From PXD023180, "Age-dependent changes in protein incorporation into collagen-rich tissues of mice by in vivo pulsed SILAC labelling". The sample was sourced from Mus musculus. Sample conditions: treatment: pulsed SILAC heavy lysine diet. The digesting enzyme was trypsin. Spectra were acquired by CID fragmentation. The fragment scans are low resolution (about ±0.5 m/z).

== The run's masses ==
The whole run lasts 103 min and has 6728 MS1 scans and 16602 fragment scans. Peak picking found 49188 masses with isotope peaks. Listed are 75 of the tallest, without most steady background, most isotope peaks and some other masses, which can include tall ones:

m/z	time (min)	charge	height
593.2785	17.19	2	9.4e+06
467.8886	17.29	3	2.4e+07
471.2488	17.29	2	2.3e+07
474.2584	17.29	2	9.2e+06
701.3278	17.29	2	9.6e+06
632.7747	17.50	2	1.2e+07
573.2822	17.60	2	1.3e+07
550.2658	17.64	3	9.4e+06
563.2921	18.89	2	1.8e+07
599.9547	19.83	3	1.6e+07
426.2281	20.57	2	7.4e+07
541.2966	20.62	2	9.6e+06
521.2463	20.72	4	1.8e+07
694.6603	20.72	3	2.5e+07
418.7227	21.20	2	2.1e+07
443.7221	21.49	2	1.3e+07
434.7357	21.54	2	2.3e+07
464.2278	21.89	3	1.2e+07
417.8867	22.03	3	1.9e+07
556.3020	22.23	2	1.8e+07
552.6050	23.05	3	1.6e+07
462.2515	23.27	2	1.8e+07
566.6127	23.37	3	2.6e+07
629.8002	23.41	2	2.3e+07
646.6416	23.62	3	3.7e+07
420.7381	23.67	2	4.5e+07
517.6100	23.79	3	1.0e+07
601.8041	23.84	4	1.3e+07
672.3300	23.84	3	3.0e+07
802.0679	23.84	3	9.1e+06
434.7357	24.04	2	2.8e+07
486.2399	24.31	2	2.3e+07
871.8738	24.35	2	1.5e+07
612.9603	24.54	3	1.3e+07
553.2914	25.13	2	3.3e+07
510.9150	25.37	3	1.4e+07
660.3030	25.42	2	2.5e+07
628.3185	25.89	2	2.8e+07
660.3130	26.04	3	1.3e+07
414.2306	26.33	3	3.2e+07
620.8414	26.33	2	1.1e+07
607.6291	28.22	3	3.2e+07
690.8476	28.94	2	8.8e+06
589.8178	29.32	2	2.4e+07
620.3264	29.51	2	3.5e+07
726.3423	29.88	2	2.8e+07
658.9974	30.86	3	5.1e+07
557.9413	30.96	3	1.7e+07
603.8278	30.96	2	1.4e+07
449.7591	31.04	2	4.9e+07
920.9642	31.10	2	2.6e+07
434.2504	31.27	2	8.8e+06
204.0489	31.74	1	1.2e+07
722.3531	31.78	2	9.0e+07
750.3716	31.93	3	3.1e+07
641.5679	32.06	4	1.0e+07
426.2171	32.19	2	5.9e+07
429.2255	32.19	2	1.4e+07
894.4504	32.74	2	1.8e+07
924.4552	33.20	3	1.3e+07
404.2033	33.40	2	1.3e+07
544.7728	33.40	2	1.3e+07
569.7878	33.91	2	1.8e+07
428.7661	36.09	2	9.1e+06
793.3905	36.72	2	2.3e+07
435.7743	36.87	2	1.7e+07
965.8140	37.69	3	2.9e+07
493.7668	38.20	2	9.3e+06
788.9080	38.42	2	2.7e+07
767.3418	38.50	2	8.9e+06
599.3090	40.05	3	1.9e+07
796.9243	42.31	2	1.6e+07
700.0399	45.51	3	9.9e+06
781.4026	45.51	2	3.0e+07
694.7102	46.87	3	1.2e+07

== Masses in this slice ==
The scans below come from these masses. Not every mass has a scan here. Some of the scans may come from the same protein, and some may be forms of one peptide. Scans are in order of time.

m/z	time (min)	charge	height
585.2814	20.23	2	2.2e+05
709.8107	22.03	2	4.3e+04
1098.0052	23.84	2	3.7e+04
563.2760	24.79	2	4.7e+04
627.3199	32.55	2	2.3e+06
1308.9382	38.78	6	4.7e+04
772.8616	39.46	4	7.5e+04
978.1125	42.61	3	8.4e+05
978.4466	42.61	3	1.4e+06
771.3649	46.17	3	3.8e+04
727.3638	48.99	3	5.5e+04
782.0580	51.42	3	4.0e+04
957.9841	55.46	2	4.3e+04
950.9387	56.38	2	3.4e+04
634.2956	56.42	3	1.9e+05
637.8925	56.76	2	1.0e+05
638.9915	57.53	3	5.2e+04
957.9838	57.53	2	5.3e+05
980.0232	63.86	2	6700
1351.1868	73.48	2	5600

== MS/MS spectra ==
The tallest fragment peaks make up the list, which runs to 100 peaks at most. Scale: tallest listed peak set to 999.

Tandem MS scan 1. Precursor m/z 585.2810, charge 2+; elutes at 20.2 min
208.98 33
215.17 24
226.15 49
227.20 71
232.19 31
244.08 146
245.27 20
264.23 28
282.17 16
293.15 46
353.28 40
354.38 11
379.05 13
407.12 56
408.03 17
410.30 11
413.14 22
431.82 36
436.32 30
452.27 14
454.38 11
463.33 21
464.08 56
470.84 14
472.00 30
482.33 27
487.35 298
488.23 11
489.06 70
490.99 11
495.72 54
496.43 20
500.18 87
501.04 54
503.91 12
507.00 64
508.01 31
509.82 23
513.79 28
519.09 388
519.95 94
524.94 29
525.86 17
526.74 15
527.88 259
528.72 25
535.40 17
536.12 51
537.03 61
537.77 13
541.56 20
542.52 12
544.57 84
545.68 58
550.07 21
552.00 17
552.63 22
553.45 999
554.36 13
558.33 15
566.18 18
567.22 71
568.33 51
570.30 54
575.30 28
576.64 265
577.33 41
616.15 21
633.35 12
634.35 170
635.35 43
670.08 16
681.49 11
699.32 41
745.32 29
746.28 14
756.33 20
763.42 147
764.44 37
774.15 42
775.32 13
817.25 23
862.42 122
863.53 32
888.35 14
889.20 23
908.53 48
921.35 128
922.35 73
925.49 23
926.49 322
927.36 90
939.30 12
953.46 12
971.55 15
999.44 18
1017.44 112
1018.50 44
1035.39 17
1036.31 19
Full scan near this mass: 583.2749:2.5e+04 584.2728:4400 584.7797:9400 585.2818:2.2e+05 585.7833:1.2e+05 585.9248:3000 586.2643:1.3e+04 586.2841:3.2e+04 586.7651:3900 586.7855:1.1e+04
Identified fragments: 353.28 [y3] | 500.18 [y4] | 634.35 [y5] | 763.42 [y6] | 926.49 [y7] | 527.88 [y8++] | 244.08 [b2] | 407.12 [b3] | 536.12 [b4] | 817.25 [b6] | 1017.44 [b8] | 264.23 [y2-H2O] | 482.33 [y4-H2O] | 745.32 [y6-H2O] | 908.53 [y7-H2O] | 226.15 [b2-H2O] | 519.09 [b4-NH3 or y8-H2O++] | 354.38 [y3 isotope] | 408.03 [b3 isotope] | 635.35 [y5 isotope] | 746.28 [y6-H2O isotope] | 764.44 [y6 isotope] | 927.36 [y7 isotope] | 1018.50 [b8 isotope]
Candidate peptides:
  DQYEK[Label:13C(6)]M[Oxidation]AEK[Label:13C(6)]	secure, 99%
Protein: Keratin, type I cytoskeletal 14 (Krt14, Q61781) (or a close relative)

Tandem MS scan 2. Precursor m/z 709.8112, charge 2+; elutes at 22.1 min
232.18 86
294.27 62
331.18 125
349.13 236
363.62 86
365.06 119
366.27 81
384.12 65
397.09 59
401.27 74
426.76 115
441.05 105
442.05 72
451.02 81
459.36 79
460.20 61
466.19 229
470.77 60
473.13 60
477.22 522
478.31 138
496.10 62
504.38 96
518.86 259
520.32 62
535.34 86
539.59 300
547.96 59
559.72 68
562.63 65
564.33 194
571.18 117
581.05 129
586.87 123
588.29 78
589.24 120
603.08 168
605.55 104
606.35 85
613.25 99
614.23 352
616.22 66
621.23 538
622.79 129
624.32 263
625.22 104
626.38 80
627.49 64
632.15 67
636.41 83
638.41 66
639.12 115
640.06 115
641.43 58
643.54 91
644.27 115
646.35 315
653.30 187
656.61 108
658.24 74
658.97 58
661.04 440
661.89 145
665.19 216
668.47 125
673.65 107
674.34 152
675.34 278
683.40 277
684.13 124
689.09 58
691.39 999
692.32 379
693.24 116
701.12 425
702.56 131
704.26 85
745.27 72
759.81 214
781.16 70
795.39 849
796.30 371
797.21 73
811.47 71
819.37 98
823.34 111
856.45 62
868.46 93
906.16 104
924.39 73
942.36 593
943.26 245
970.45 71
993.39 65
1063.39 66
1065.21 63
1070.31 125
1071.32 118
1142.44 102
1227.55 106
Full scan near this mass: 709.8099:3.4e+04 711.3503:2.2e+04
Identified fragments: 564.33 [y5] | 621.23 [y6] | 795.39 [y8] | 622.79 [y12++] | 624.32 [b6] | 331.18 [y3-H2O or b4-H2O] | 349.13 [b4 or y3] | 477.22 [y4 or b5] | 942.36 [y9 or b10] | 1227.55 [y12-NH3 or b13-NH3] | 701.12 [precursor-H2O++] | 625.22 [b6 isotope] | 796.30 [y8 isotope]
Candidate peptides:
  SSSSQFSSGSQSSR	secure, 99%
Protein: Keratin, type I cytoskeletal 14 (Krt14, Q61781) (or a close relative)

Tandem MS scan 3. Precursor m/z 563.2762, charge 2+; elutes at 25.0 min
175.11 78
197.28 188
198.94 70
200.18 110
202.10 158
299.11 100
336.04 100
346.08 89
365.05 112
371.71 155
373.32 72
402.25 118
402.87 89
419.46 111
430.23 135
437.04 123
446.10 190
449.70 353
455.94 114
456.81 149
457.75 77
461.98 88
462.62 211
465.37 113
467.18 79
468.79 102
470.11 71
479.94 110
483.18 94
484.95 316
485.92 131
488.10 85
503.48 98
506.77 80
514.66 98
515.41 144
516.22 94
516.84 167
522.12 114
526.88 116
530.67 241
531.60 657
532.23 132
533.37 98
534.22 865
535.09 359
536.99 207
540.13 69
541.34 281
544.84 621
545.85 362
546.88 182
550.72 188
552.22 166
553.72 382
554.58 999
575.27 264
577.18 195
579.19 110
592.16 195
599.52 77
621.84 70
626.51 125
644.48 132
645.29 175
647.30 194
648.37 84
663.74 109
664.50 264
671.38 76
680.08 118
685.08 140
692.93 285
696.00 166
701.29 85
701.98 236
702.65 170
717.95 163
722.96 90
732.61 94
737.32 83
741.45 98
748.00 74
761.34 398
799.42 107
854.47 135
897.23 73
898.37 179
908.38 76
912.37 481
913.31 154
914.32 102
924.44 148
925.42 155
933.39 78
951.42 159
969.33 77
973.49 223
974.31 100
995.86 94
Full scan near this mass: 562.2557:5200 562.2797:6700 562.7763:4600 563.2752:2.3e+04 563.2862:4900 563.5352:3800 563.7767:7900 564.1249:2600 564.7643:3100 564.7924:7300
Identified fragments: 437.04 [y3] | 534.22 [y4] | 647.30 [y5] | 761.34 [y6] | 924.44 [y7] | 202.10 [b2] | 365.05 [b3] | 592.16 [b5] | 671.38 [b6-H2O] | 554.58 [precursor-H2O++] | 535.09 [y4 isotope] | 648.37 [y5 isotope]
Candidate peptides:
  SNYNLPM[Oxidation]HK[Label:13C(6)]	probable, 85%
  SNYNLP[Oxidation]MHK[Label:13C(6)]	outside chance, 10%
The peaks do not settle the modification site.
Protein: Large ribosomal subunit protein uL4 (Rpl4, Q9D8E6)

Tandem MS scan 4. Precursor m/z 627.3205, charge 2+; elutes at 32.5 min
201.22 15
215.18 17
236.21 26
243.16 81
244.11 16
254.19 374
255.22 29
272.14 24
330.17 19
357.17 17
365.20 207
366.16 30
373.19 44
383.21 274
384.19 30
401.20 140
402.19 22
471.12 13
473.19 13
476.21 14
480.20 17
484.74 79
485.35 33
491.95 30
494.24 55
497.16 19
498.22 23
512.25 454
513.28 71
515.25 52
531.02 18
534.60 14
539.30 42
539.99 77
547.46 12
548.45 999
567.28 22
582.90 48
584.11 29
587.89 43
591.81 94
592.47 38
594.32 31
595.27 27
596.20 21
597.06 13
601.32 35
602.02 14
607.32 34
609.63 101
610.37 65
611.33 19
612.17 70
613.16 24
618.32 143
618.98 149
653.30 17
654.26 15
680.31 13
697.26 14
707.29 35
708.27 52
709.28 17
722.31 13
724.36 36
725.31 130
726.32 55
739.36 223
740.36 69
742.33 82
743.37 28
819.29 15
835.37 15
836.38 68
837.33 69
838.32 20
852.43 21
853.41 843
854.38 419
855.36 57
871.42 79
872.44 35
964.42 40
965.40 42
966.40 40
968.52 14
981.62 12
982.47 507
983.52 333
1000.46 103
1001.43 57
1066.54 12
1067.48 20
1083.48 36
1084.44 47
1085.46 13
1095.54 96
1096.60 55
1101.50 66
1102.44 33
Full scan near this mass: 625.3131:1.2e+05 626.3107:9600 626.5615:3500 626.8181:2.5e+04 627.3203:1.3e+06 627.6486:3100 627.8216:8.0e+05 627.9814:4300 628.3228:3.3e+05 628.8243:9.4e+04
Identified fragments: 254.19 [y2] | 512.25 [y4] | 739.36 [y6] | 853.41 [y7] | 982.47 [y8] | 1095.54 [y9] | 548.45 [y9++] | 591.81 [y10++] | 272.14 [b3] | 401.20 [b4] | 515.25 [b5] | 742.33 [b7] | 871.42 [b8] | 1000.46 [b9] | 1101.50 [b10] | 236.21 [y2-H2O] | 365.20 [y3-H2O] | 494.24 [y4-H2O] | 607.32 [y5-H2O] | 836.38 [y7-NH3] | 964.42 [y8-H2O] | 965.40 [y8-NH3] | 498.22 [b5-NH3] | 612.17 [b6-NH3] | 724.36 [b7-H2O] | 725.31 [b7-NH3] | 1083.48 [b10-H2O] | 1084.44 [b10-NH3] | 373.19 [a4] | 601.32 [a6] | 383.21 [y3 or b4-H2O] | 618.32 [precursor-H2O++] | 402.19 [b4 isotope] | 513.28 [y4 isotope] | 613.16 [b6-NH3 isotope] | 726.32 [b7-NH3 isotope] | 740.36 [y6 isotope] | 743.37 [b7 isotope] | 854.38 [y7 isotope] | 872.44 [b8 isotope] | 983.52 [y8 isotope] | 1001.43 [b9 isotope] | 1085.46 [b10-NH3 isotope] | 1096.60 [y9 isotope] | 1102.44 [b10 isotope]
Candidate peptides:
  ASLENNLEETK[Label:13C(6)]	secure, 99%
Protein: Keratin, type I cytoskeletal 14 (Krt14, Q61781) (or a close relative)

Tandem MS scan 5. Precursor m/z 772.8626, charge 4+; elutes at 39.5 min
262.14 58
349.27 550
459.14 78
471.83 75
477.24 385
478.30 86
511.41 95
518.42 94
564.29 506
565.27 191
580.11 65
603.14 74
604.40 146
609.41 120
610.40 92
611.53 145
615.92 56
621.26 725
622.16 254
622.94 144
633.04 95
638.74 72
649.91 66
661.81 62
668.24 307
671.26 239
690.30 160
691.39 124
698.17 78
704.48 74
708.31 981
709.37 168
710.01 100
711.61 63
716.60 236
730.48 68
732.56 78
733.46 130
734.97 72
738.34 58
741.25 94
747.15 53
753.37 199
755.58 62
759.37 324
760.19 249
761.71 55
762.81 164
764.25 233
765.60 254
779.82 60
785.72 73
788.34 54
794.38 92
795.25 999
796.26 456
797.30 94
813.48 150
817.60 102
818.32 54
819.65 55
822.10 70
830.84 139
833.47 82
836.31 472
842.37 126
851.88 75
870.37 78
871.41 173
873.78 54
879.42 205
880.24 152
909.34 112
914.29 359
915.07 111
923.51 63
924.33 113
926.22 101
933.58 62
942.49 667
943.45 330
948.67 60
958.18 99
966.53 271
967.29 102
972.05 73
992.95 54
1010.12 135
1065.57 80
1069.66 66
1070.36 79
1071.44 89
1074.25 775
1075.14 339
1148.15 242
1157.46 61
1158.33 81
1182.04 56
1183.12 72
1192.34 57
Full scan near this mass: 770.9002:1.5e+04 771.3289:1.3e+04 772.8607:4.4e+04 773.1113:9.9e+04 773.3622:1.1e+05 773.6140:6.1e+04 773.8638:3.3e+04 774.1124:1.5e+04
Against scan 2, this peptide measures about 1669.81 Da heavier. The peaks in common include that scan's y5, y6 and y8.
Identified fragments: 262.14 [y2] | 349.27 [y3] | 477.24 [y4] | 564.29 [y5] | 621.26 [y6] | 708.31 [y7] | 795.25 [y8] | 942.49 [y9] | 471.83 [y9++] | 1157.46 [y11] | 710.01 [y14++] | 759.37 [y22+++] | 813.48 [b7] | 511.41 [b9++] | 611.53 [b11++] | 836.31 [b15++] | 879.42 [b16++] | 966.53 [b18++] | 1010.12 [b19++] | 1074.25 [b20++] | 459.14 [y4-H2O] | 690.30 [y7-H2O] | 753.37 [b14-H2O++ or y22-H2O+++] | 478.30 [y4 isotope] | 565.27 [y5 isotope] | 622.16 [y6 isotope] | 709.37 [y7 isotope] | 796.26 [y8 isotope] | 943.45 [y9 isotope]
Candidate peptides:
  RLLEGEDAHLSSSQFSSSSQFSSGSQSSR	secure, 99%
Protein: Keratin, type I cytoskeletal 14 (Krt14, Q61781) (or a close relative)

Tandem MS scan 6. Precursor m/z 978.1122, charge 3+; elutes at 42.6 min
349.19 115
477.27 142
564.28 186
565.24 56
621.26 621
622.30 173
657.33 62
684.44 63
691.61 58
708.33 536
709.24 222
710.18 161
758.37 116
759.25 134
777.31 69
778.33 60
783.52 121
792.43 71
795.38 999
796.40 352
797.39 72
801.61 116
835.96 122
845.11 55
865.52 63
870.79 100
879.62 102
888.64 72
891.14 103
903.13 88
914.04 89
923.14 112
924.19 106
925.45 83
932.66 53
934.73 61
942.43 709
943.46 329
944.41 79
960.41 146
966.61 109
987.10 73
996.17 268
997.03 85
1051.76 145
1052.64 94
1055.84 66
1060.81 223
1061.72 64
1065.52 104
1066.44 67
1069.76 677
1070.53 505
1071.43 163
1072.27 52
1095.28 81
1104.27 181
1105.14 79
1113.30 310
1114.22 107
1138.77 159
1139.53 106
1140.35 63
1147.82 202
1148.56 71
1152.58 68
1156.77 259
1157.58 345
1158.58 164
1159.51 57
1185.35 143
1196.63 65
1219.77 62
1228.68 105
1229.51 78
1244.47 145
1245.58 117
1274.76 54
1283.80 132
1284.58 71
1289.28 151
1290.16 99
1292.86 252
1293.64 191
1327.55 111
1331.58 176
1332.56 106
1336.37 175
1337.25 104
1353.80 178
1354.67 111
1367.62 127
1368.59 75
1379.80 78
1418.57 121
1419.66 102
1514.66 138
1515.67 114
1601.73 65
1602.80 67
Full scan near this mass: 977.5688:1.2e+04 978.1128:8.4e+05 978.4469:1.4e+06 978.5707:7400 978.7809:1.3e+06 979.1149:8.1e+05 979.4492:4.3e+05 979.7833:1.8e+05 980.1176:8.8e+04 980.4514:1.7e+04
Compared with scan 5, the neutral mass is about 156.11 Da lighter. Shared peaks include that scan's y3, y4, y5, y6, y7, y8, y9 and y11. Moved by the same mass, divided by the ion's charge: scan 5's b7 to 657.33 (b6 here), b16++ to 801.61 (b15++ here), b18++ to 888.64 (b17++ here), b20++ to 996.17 (b19++ here).
Identified fragments: 349.19 [y3] | 477.27 [y4] | 564.28 [y5] | 621.26 [y6] | 708.33 [y7] | 795.38 [y8] | 942.43 [y9] | 1070.53 [y10] | 1157.58 [y11] | 1244.47 [y12] | 1331.58 [y13] | 1418.57 [y14] | 783.52 [y15++] | 891.14 [y17++] | 1138.77 [y22++] | 1289.28 [y25++] | 1353.80 [y26++] | 657.33 [b6] | 865.52 [b8] | 1065.52 [b10] | 1152.58 [b11] | 1367.62 [b13] | 684.44 [b13++] | 1514.66 [b14] | 1601.73 [b15] | 801.61 [b15++] | 845.11 [b16++] | 888.64 [b17++] | 996.17 [b19++] | 1069.76 [b20++] | 1113.30 [b21++] | 1156.77 [b22++] | 1185.35 [b23++] | 1228.68 [b24++] | 1292.86 [b25++] | 1336.37 [b26++] | 1379.80 [b27++] | 777.31 [y8-H2O] | 960.41 [b9-H2O] | 792.43 [b15-H2O++] | 835.96 [b16-H2O++] | 879.62 [b17-H2O++] | 923.14 [b18-H2O++] | 987.10 [b19-H2O++] | 1283.80 [b25-H2O++] | 925.45 [y9-NH3 or y18-H2O++] | 565.24 [y5 isotope] | 622.30 [y6 isotope] | 709.24 [y7 isotope] | 796.40 [y8 isotope] | 943.46 [y9 isotope] | 1066.44 [b10 isotope] | 1071.43 [y10 isotope] | 1158.58 [y11 isotope] | 1245.58 [y12 isotope] | 1332.56 [y13 isotope] | 1368.59 [b13 isotope] | 1419.66 [y14 isotope] | 1515.67 [b14 isotope] | 1602.80 [b15 isotope]
Candidate peptides:
  LLEGEDAHLSSSQFSSSSQFSSGSQSSR	secure, 99%
Protein: Keratin, type I cytoskeletal 14 (Krt14, Q61781) (or a close relative)

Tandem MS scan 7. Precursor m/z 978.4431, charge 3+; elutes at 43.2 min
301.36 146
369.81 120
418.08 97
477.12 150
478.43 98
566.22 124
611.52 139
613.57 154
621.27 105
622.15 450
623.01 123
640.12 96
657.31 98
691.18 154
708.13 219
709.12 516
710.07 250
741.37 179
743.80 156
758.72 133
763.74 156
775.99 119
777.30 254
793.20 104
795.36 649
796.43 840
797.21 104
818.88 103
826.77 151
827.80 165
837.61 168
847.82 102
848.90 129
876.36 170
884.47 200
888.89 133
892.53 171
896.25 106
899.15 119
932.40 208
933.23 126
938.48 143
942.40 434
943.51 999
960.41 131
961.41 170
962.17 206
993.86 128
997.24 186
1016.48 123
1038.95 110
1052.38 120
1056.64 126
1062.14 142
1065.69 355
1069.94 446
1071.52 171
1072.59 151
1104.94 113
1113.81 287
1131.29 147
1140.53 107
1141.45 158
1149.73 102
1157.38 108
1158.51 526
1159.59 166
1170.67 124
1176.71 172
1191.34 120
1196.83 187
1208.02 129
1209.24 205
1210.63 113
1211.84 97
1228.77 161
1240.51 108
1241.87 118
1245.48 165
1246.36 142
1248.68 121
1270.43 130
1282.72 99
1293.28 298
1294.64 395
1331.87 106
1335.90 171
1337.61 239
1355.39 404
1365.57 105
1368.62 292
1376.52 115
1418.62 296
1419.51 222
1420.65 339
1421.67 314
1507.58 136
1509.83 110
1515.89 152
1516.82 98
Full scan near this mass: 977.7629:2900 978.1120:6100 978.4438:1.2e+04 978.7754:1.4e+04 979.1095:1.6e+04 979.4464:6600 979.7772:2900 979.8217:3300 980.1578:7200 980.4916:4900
Relative to scan 6, the neutral mass is about 0.99 Da heavier. The peaks in common include that scan's b17++, b20++, b25++, y4, y6, y8, y9 and y14.
Identified fragments: 477.12 [y4] | 621.27 [y6] | 795.36 [y8] | 942.40 [y9] | 1418.62 [y14] | 847.82 [y16++] | 657.31 [b6] | 1065.69 [b10] | 1368.62 [b13] | 888.89 [b17++] | 932.40 [b18++] | 1069.94 [b20++] | 1293.28 [b25++] | 777.30 [y8-H2O] | 1140.53 [y11-NH3] | 1176.71 [b23-H2O++] | 1157.38 [y11 or b22++] | 1419.51 [y14 isotope]
Candidate peptides:
  LLEGEDAHLSSSQ[Deamidated]FSSSSQFSSGSQSSR	uncertain, 60%
  LLEGEDAHLSSSQFSSSSQ[Deamidated]FSSGSQSSR	outside chance, 25%
The peaks do not settle the modification site.
Protein: Keratin, type I cytoskeletal 14 (Krt14, Q61781) (or a close relative)

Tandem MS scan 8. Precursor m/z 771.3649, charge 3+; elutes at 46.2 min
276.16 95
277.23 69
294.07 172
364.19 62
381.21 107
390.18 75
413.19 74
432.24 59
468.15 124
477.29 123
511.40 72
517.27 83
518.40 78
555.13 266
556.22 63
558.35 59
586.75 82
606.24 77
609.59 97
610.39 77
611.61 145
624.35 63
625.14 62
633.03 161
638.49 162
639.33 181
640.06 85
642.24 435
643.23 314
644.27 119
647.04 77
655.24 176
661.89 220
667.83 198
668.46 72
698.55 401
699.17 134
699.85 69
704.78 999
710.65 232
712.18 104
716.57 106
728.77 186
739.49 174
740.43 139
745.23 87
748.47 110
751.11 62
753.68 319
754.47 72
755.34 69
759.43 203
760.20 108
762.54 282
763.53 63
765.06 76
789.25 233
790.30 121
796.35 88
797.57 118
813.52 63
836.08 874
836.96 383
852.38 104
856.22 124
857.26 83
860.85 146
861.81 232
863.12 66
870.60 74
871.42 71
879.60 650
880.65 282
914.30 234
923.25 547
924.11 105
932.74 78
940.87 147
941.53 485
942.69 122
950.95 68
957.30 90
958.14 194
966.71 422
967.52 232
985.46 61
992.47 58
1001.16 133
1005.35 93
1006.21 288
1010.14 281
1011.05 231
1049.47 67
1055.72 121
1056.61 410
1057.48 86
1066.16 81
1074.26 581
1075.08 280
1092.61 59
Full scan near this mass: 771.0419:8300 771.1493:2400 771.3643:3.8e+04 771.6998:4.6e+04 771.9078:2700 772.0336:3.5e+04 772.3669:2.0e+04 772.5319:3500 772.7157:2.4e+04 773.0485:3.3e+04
Against scan 5, the neutral mass is about 776.35 Da lighter. The peaks in common include that scan's b7, b9++, b11++, b15++, b16++, b18++, b19++ and b20++. Moved by the same mass: that scan's y11 to 381.21 (y3 here).
Identified fragments: 294.07 [y2] | 381.21 [y3] | 468.15 [y4] | 555.13 [y5] | 642.24 [y6] | 789.25 [y7] | 813.52 [b7] | 511.40 [b9++] | 611.61 [b11++] | 698.55 [b13++] | 762.54 [b14++] | 836.08 [b15++] | 879.60 [b16++] | 923.25 [b17++] | 966.71 [b18++] | 1010.14 [b19++] | 1074.26 [b20++] | 364.19 [y3-NH3] | 796.35 [b7-NH3] | 556.22 [y5 isotope] | 790.30 [y7 isotope]
Candidate peptides:
  RLLEGEDAHLSSSQFSSSSQF	secure, 99%
Protein: Keratin, type I cytoskeletal 14 (Krt14, Q61781) (or a close relative)

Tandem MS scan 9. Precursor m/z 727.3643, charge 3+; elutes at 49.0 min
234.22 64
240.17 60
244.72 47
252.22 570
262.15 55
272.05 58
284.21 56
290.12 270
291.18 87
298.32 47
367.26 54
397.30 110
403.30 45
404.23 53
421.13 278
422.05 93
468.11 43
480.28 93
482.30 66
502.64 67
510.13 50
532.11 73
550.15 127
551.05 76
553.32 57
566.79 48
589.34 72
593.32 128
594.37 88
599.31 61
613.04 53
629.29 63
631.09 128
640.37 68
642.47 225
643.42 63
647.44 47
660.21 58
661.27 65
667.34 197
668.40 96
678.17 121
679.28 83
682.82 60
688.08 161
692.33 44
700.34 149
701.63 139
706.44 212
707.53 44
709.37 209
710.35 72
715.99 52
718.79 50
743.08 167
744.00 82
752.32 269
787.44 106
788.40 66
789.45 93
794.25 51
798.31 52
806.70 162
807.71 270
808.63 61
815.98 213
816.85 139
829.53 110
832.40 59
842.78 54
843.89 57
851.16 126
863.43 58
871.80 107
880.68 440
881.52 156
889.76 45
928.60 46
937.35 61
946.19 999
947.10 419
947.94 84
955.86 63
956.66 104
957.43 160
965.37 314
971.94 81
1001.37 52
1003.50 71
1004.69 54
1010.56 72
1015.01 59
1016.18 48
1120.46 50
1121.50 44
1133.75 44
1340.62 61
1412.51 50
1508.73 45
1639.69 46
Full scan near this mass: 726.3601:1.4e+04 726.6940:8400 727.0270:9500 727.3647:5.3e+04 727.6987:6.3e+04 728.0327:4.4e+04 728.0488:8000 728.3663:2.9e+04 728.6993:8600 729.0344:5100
Identified fragments: 252.22 [y2] | 367.26 [y3] | 480.28 [y4] | 593.32 [y5] | 706.44 [y6] | 566.79 [y9++] | 688.08 [y11++] | 752.32 [y12++] | 815.98 [y13++] | 880.68 [y14++] | 946.19 [y15++] | 1010.56 [y16++] | 290.12 [b2] | 421.13 [b3] | 550.15 [b4] | 678.17 [b5] | 589.34 [b9++] | 1340.62 [b10] | 851.16 [b13++] | 965.37 [b15++] | 234.22 [y2-H2O] | 743.08 [y12-H2O++] | 272.05 [b2-H2O] | 532.11 [b4-H2O] | 660.21 [b5-H2O] | 262.15 [a2] | 631.09 [y10++ or y15+++] | 422.05 [b3 isotope] | 707.53 [y6 isotope]
Candidate peptides:
  C[Carbamidomethyl]EMEQQNQEYK[Label:13C(6)]ILLDVK[Label:13C(6)]	secure, 99%
Protein: Keratin, type I cytoskeletal 14 (Krt14, Q61781) (or a close relative)

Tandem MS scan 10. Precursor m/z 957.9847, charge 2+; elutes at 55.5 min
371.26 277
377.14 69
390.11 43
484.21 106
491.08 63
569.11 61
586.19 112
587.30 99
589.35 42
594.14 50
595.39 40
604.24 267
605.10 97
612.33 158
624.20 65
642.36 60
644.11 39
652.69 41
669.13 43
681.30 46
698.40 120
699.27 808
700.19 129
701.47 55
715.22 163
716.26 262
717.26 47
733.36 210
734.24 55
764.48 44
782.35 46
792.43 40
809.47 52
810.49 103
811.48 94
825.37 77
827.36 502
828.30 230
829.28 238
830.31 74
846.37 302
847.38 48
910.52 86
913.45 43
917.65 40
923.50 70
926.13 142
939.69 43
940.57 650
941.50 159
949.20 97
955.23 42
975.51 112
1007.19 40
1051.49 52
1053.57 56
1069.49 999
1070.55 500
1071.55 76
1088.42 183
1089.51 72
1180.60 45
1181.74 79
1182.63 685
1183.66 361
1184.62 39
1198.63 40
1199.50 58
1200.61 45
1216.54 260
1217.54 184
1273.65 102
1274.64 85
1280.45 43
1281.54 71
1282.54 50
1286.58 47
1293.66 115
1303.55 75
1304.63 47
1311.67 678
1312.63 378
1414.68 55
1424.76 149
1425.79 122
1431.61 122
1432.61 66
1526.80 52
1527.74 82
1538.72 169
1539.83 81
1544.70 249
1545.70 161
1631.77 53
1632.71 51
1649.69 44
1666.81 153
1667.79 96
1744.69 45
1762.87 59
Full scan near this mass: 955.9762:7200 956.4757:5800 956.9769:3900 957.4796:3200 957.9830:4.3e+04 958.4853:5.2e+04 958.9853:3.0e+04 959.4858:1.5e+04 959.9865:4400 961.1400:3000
Identified fragments: 371.26 [y3] | 484.21 [y4] | 612.33 [y5] | 699.27 [y6] | 827.36 [y7] | 940.57 [y8] | 1069.49 [y9] | 1182.63 [y10] | 1311.67 [y11] | 1424.76 [y12] | 1538.72 [y13] | 1666.81 [y14] | 377.14 [b3] | 491.08 [b4] | 604.24 [b5] | 733.36 [b6] | 846.37 [b7] | 975.51 [b8] | 1088.42 [b9] | 1216.54 [b10] | 1303.55 [b11] | 1431.61 [b12] | 1544.70 [b13] | 1631.77 [b14] | 1762.87 [b15] | 681.30 [y6-H2O] | 809.47 [y7-H2O] | 923.50 [y8-NH3] | 1051.49 [y9-H2O] | 1293.66 [y11-H2O] | 586.19 [b5-H2O] | 715.22 [b6-H2O] | 716.26 [b6-NH3] | 829.28 [b7-NH3] | 1198.63 [b10-H2O] | 1199.50 [b10-NH3] | 1286.58 [b11-NH3] | 1414.68 [b12-NH3] | 1526.80 [b13-H2O] | 1527.74 [b13-NH3] | 949.20 [precursor-H2O++] | 605.10 [b5 isotope] | 700.19 [y6 isotope] | 717.26 [b6-NH3 isotope] | 734.24 [b6 isotope] | 830.31 [b7-NH3 isotope] | 847.38 [b7 isotope] | 941.50 [y8 isotope] | 1070.55 [y9 isotope] | 1089.51 [b9 isotope] | 1183.66 [y10 isotope] | 1200.61 [b10-NH3 isotope] | 1217.54 [b10 isotope] | 1304.63 [b11 isotope] | 1312.63 [y11 isotope] | 1425.79 [y12 isotope] | 1432.61 [b12 isotope] | 1539.83 [y13 isotope] | 1545.70 [b13 isotope] | 1632.71 [b14 isotope] | 1667.79 [y14 isotope]
Candidate peptides:
  TM[Oxidation]QNLEIELQSQLSMK[Label:13C(6)]	secure, 99%
Protein: Keratin, type I cytoskeletal 14 (Krt14, Q61781) (or a close relative)

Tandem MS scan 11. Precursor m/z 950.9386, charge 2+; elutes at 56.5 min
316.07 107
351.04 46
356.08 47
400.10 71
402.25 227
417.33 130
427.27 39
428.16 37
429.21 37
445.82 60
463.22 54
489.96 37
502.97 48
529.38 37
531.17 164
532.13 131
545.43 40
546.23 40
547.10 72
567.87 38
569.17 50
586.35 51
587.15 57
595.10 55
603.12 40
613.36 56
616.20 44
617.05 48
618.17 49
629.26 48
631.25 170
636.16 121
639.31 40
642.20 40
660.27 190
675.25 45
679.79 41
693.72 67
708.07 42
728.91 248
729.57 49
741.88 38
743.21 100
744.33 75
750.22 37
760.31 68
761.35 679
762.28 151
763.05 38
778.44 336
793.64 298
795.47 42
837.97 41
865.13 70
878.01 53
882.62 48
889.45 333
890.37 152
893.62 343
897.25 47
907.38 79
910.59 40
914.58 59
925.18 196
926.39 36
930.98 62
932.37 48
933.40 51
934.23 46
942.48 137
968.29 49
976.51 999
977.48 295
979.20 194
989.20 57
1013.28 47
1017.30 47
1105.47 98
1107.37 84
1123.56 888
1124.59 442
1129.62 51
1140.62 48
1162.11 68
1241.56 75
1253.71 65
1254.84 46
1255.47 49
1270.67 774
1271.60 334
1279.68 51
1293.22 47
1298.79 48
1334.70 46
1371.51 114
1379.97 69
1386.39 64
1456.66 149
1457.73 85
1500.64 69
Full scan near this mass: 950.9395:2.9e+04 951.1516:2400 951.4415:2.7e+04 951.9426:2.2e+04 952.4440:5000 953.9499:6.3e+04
Identified fragments: 402.25 [y3] | 531.17 [y4] | 660.27 [y5] | 761.35 [y6] | 889.45 [y7] | 976.51 [y8] | 1123.56 [y9] | 1270.67 [y10] | 636.16 [y10++] | 1456.66 [y11] | 728.91 [y11++] | 793.64 [y12++] | 893.62 [y14++] | 316.07 [b3] | 631.25 [b5] | 778.44 [b6] | 1140.62 [b9] | 1241.56 [b10] | 1105.47 [y9-H2O] | 760.31 [b6-H2O] | 907.38 [b7-H2O] | 762.28 [y6 isotope] | 890.37 [y7 isotope] | 977.48 [y8 isotope] | 1124.59 [y9 isotope] | 1271.60 [y10 isotope] | 1457.73 [y11 isotope]
Candidate peptides:
  DAEEWFFSKTEELNR	secure, 99%
Protein: Keratin, type I cytoskeletal 14 (Krt14, Q61781) (or a close relative)

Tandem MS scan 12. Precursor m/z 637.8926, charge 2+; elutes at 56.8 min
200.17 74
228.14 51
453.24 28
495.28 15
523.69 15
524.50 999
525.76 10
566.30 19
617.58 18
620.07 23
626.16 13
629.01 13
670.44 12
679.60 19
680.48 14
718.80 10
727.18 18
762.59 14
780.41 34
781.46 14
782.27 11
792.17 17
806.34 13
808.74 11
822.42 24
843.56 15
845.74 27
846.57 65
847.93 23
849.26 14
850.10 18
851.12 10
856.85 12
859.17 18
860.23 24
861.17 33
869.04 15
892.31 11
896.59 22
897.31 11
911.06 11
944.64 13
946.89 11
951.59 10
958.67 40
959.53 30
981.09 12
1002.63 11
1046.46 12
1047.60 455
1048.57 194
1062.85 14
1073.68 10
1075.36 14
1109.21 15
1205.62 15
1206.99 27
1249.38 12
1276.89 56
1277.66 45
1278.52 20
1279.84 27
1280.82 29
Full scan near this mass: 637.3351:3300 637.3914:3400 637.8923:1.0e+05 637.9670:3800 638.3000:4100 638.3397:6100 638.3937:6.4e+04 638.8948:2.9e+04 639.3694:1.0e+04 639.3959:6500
Identified fragments: 453.24 [y4] | 780.41 [y7] | 1047.60 [y10] | 524.50 [y10++] | 228.14 [b2] | 822.42 [b8] | 200.17 [a2] | 781.46 [y7 isotope] | 1048.57 [y10 isotope]
Candidate peptides:
  NIPGITLLNVSK[Label:13C(6)]	favoured, 70%
Protein: Large ribosomal subunit protein uL4 (Rpl4, Q9D8E6), if the peptide is right

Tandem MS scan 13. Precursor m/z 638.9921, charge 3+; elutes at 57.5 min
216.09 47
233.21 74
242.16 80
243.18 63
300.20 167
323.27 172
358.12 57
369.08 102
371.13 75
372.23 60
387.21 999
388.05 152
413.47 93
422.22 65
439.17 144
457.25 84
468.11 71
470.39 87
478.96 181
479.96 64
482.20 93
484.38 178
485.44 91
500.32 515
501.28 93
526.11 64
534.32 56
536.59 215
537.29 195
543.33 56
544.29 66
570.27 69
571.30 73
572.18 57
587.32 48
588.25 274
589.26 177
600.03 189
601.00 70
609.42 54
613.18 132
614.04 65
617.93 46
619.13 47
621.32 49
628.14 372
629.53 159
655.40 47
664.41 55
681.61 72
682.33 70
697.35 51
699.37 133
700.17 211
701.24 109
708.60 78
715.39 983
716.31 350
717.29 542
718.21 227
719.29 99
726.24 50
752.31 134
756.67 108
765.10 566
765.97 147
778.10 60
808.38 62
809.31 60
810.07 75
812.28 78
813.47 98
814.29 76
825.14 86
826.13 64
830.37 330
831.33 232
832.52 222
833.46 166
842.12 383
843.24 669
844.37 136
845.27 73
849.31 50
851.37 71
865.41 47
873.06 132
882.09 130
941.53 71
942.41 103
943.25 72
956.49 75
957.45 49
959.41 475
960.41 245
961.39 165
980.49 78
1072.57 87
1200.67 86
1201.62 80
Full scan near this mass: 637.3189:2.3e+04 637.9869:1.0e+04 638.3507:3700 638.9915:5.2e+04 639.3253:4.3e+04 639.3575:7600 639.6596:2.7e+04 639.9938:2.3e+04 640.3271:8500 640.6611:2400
Identified fragments: 300.20 [y2] | 387.21 [y3] | 500.32 [y4] | 628.14 [y5] | 715.39 [y6] | 358.12 [y6++] | 843.24 [y7] | 422.22 [y7++] | 956.49 [y8] | 478.96 [y8++] | 543.33 [y9++] | 600.03 [y10++] | 664.41 [y11++] | 778.10 [y13++] | 842.12 [y14++] | 233.21 [b2] | 588.25 [b5] | 717.29 [b6] | 830.37 [b7] | 959.41 [b8] | 1072.57 [b9] | 1200.67 [b10] | 765.10 [b13++] | 808.38 [b14++] | 882.09 [b15++] | 482.20 [y4-H2O] | 697.35 [y6-H2O] | 457.25 [b4-H2O] | 570.27 [b5-H2O] | 571.30 [b5-NH3] | 942.41 [b8-NH3] | 873.06 [b15-H2O++] | 699.37 [b12-H2O++ or b6-H2O] | 388.05 [y3 isotope] | 501.28 [y4 isotope] | 716.31 [y6 isotope] | 718.21 [b6 isotope] | 844.37 [y7 isotope] | 943.25 [b8-NH3 isotope] | 957.45 [y8 isotope] | 960.41 [b8 isotope] | 1201.62 [b10 isotope]
Candidate peptides:
  TMQNLEIELQSQLSM[Oxidation]K[Label:13C(6)]	secure, 99%
Protein: Keratin, type I cytoskeletal 14 (Krt14, Q61781) (or a close relative)

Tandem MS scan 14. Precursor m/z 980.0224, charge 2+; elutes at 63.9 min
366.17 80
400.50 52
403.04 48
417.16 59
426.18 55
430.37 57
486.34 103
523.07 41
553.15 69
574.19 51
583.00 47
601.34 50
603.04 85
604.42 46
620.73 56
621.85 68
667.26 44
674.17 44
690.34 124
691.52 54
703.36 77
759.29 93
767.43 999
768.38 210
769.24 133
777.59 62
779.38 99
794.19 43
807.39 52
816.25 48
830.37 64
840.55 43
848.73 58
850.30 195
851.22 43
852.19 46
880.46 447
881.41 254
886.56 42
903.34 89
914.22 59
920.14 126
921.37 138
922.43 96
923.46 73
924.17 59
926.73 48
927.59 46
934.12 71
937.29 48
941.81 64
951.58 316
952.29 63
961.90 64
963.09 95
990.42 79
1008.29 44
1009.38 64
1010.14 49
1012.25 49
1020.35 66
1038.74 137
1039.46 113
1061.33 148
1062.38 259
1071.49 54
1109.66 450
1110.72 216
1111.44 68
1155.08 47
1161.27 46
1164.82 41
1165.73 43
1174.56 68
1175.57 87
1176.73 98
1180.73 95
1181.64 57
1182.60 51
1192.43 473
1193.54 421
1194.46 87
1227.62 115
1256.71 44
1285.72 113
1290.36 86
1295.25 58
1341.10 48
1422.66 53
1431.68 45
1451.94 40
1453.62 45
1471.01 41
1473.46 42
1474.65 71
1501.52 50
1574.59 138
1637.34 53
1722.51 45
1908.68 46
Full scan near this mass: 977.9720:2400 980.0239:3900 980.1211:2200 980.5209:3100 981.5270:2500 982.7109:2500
Identified fragments: 486.34 [y4] | 767.43 [y7] | 880.46 [y8] | 951.58 [y9] | 1038.74 [y10] | 1109.66 [y11] | 1180.73 [y12] | 1451.94 [y15] | 779.38 [b7] | 850.30 [b8] | 921.37 [b9] | 1008.29 [b10] | 1192.43 [b12] | 903.34 [b9-H2O] | 990.42 [b10-H2O] | 1061.33 [b11-H2O] | 1174.56 [b12-H2O] | 768.38 [y7 isotope] | 851.22 [b8 isotope] | 881.41 [y8 isotope] | 922.43 [b9 isotope] | 1110.72 [y11 isotope] | 1181.64 [y12 isotope] | 1193.54 [b12 isotope]
Candidate peptides:
  YAIC[Carbamidomethyl]SALAASALPALVM[Oxidation]SK[Label:13C(6)]	probable, 85%
  YAIC[Carbamidomethyl]SALAASALP[Oxidation]ALVMSK[Label:13C(6)]	outside chance, 5%
The peaks do not settle the modification site.
Protein: Large ribosomal subunit protein uL4 (Rpl4, Q9D8E6)

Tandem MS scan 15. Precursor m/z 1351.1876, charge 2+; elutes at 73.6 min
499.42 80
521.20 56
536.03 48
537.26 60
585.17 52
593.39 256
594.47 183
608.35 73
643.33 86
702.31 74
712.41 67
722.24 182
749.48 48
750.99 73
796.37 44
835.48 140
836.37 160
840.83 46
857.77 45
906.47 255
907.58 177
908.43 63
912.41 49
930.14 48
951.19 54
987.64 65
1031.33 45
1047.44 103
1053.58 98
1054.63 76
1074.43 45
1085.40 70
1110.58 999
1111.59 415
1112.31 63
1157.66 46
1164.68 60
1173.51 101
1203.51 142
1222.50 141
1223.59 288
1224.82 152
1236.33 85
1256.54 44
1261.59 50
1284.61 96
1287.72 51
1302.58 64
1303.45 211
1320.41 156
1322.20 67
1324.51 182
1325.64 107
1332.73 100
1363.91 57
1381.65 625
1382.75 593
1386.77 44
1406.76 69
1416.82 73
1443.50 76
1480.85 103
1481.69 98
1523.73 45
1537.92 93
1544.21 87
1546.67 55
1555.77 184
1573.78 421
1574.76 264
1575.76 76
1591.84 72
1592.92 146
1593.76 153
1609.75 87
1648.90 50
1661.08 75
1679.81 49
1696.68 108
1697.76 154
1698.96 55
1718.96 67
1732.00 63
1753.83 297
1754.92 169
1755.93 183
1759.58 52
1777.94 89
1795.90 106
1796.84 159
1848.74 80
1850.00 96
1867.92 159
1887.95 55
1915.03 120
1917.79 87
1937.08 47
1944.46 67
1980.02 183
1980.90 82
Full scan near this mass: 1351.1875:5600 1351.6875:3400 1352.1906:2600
Identified fragments: 593.39 [y6] | 722.24 [y7] | 835.48 [y8] | 906.47 [y9] | 1053.58 [y10] | 1110.58 [y11] | 1223.59 [y12] | 1324.51 [y13] | 1381.65 [y14] | 1480.85 [y15] | 1609.75 [y16] | 1696.68 [y17] | 1753.83 [y18] | 1320.41 [b13] | 1648.90 [b17] | 1795.90 [b18] | 1980.02 [b20] | 1679.81 [y17-NH3] | 1074.43 [b11-H2O] | 1203.51 [b12-H2O] | 1302.58 [b13-H2O] | 1573.78 [b16-H2O] | 1777.94 [b18-H2O] | 1848.74 [b19-H2O] | 907.58 [y9 isotope] | 1054.63 [y10 isotope] | 1111.59 [y11 isotope] | 1325.64 [y13 isotope] | 1382.75 [y14 isotope] | 1481.69 [y15 isotope] | 1574.76 [b16-H2O isotope] | 1754.92 [y18 isotope] | 1980.90 [b20 isotope]
Candidate peptides:
  SADFVVESIGSEVGTLGFAIEGPSQAK[Label:13C(6)]	secure, 99%
Protein: Filamin-B (Flnb, Q80X90)

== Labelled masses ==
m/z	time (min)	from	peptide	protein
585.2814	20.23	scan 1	DQYEK[Label:13C(6)]M[Oxidation]AEK[Label:13C(6)]	Krt14 (or a close relative)
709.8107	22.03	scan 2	SSSSQFSSGSQSSR	Krt14 (or a close relative)
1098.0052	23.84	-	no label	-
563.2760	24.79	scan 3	SNYNLPM[Oxidation]HK[Label:13C(6)] (site uncertain)	Rpl4
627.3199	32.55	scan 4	ASLENNLEETK[Label:13C(6)]	Krt14 (or a close relative)
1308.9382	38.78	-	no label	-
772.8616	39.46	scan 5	RLLEGEDAHLSSSQFSSSSQFSSGSQSSR	Krt14 (or a close relative)
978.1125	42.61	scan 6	LLEGEDAHLSSSQFSSSSQFSSGSQSSR	Krt14 (or a close relative)
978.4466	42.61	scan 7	LLEGEDAHLSSSQ[Deamidated]FSSSSQFSSGSQSSR (site uncertain)	Krt14 (or a close relative)
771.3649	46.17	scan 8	RLLEGEDAHLSSSQFSSSSQF	Krt14 (or a close relative)
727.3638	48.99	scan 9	C[Carbamidomethyl]EMEQQNQEYK[Label:13C(6)]ILLDVK[Label:13C(6)]	Krt14 (or a close relative)
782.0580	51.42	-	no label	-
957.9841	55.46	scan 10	TM[Oxidation]QNLEIELQSQLSMK[Label:13C(6)]	Krt14 (or a close relative)
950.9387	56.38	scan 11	DAEEWFFSKTEELNR	Krt14 (or a close relative)
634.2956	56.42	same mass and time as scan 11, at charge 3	DAEEWFFSKTEELNR	Krt14 (or a close relative)
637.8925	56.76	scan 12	NIPGITLLNVSK[Label:13C(6)] (uncertain)	Rpl4, if the peptide is right
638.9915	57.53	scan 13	TMQNLEIELQSQLSM[Oxidation]K[Label:13C(6)]	Krt14 (or a close relative)
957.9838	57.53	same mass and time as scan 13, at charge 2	TMQNLEIELQSQLSM[Oxidation]K[Label:13C(6)]	Krt14 (or a close relative)
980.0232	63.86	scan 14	YAIC[Carbamidomethyl]SALAASALPALVM[Oxidation]SK[Label:13C(6)] (site uncertain)	Rpl4
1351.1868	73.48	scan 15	SADFVVESIGSEVGTLGFAIEGPSQAK[Label:13C(6)]	Flnb

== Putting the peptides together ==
- Scans 1, 2, 4, 5, 6, 7, 8, 9, 10, 11 and 13: 9 peptides of Keratin, type I cytoskeletal 14 (Krt14, Q61781). These scans cover residues 295-303, 307-321, 343-369, 395-411 and 423-451 of its 484 residues. 2 of the peptides could also come from a close relative.
- Scans 3 and 14: 2 peptides of Large ribosomal subunit protein uL4 (Rpl4, Q9D8E6). These scans cover residues 122-140 and 275-283 of its 419 residues. Scan 12 may belong here too.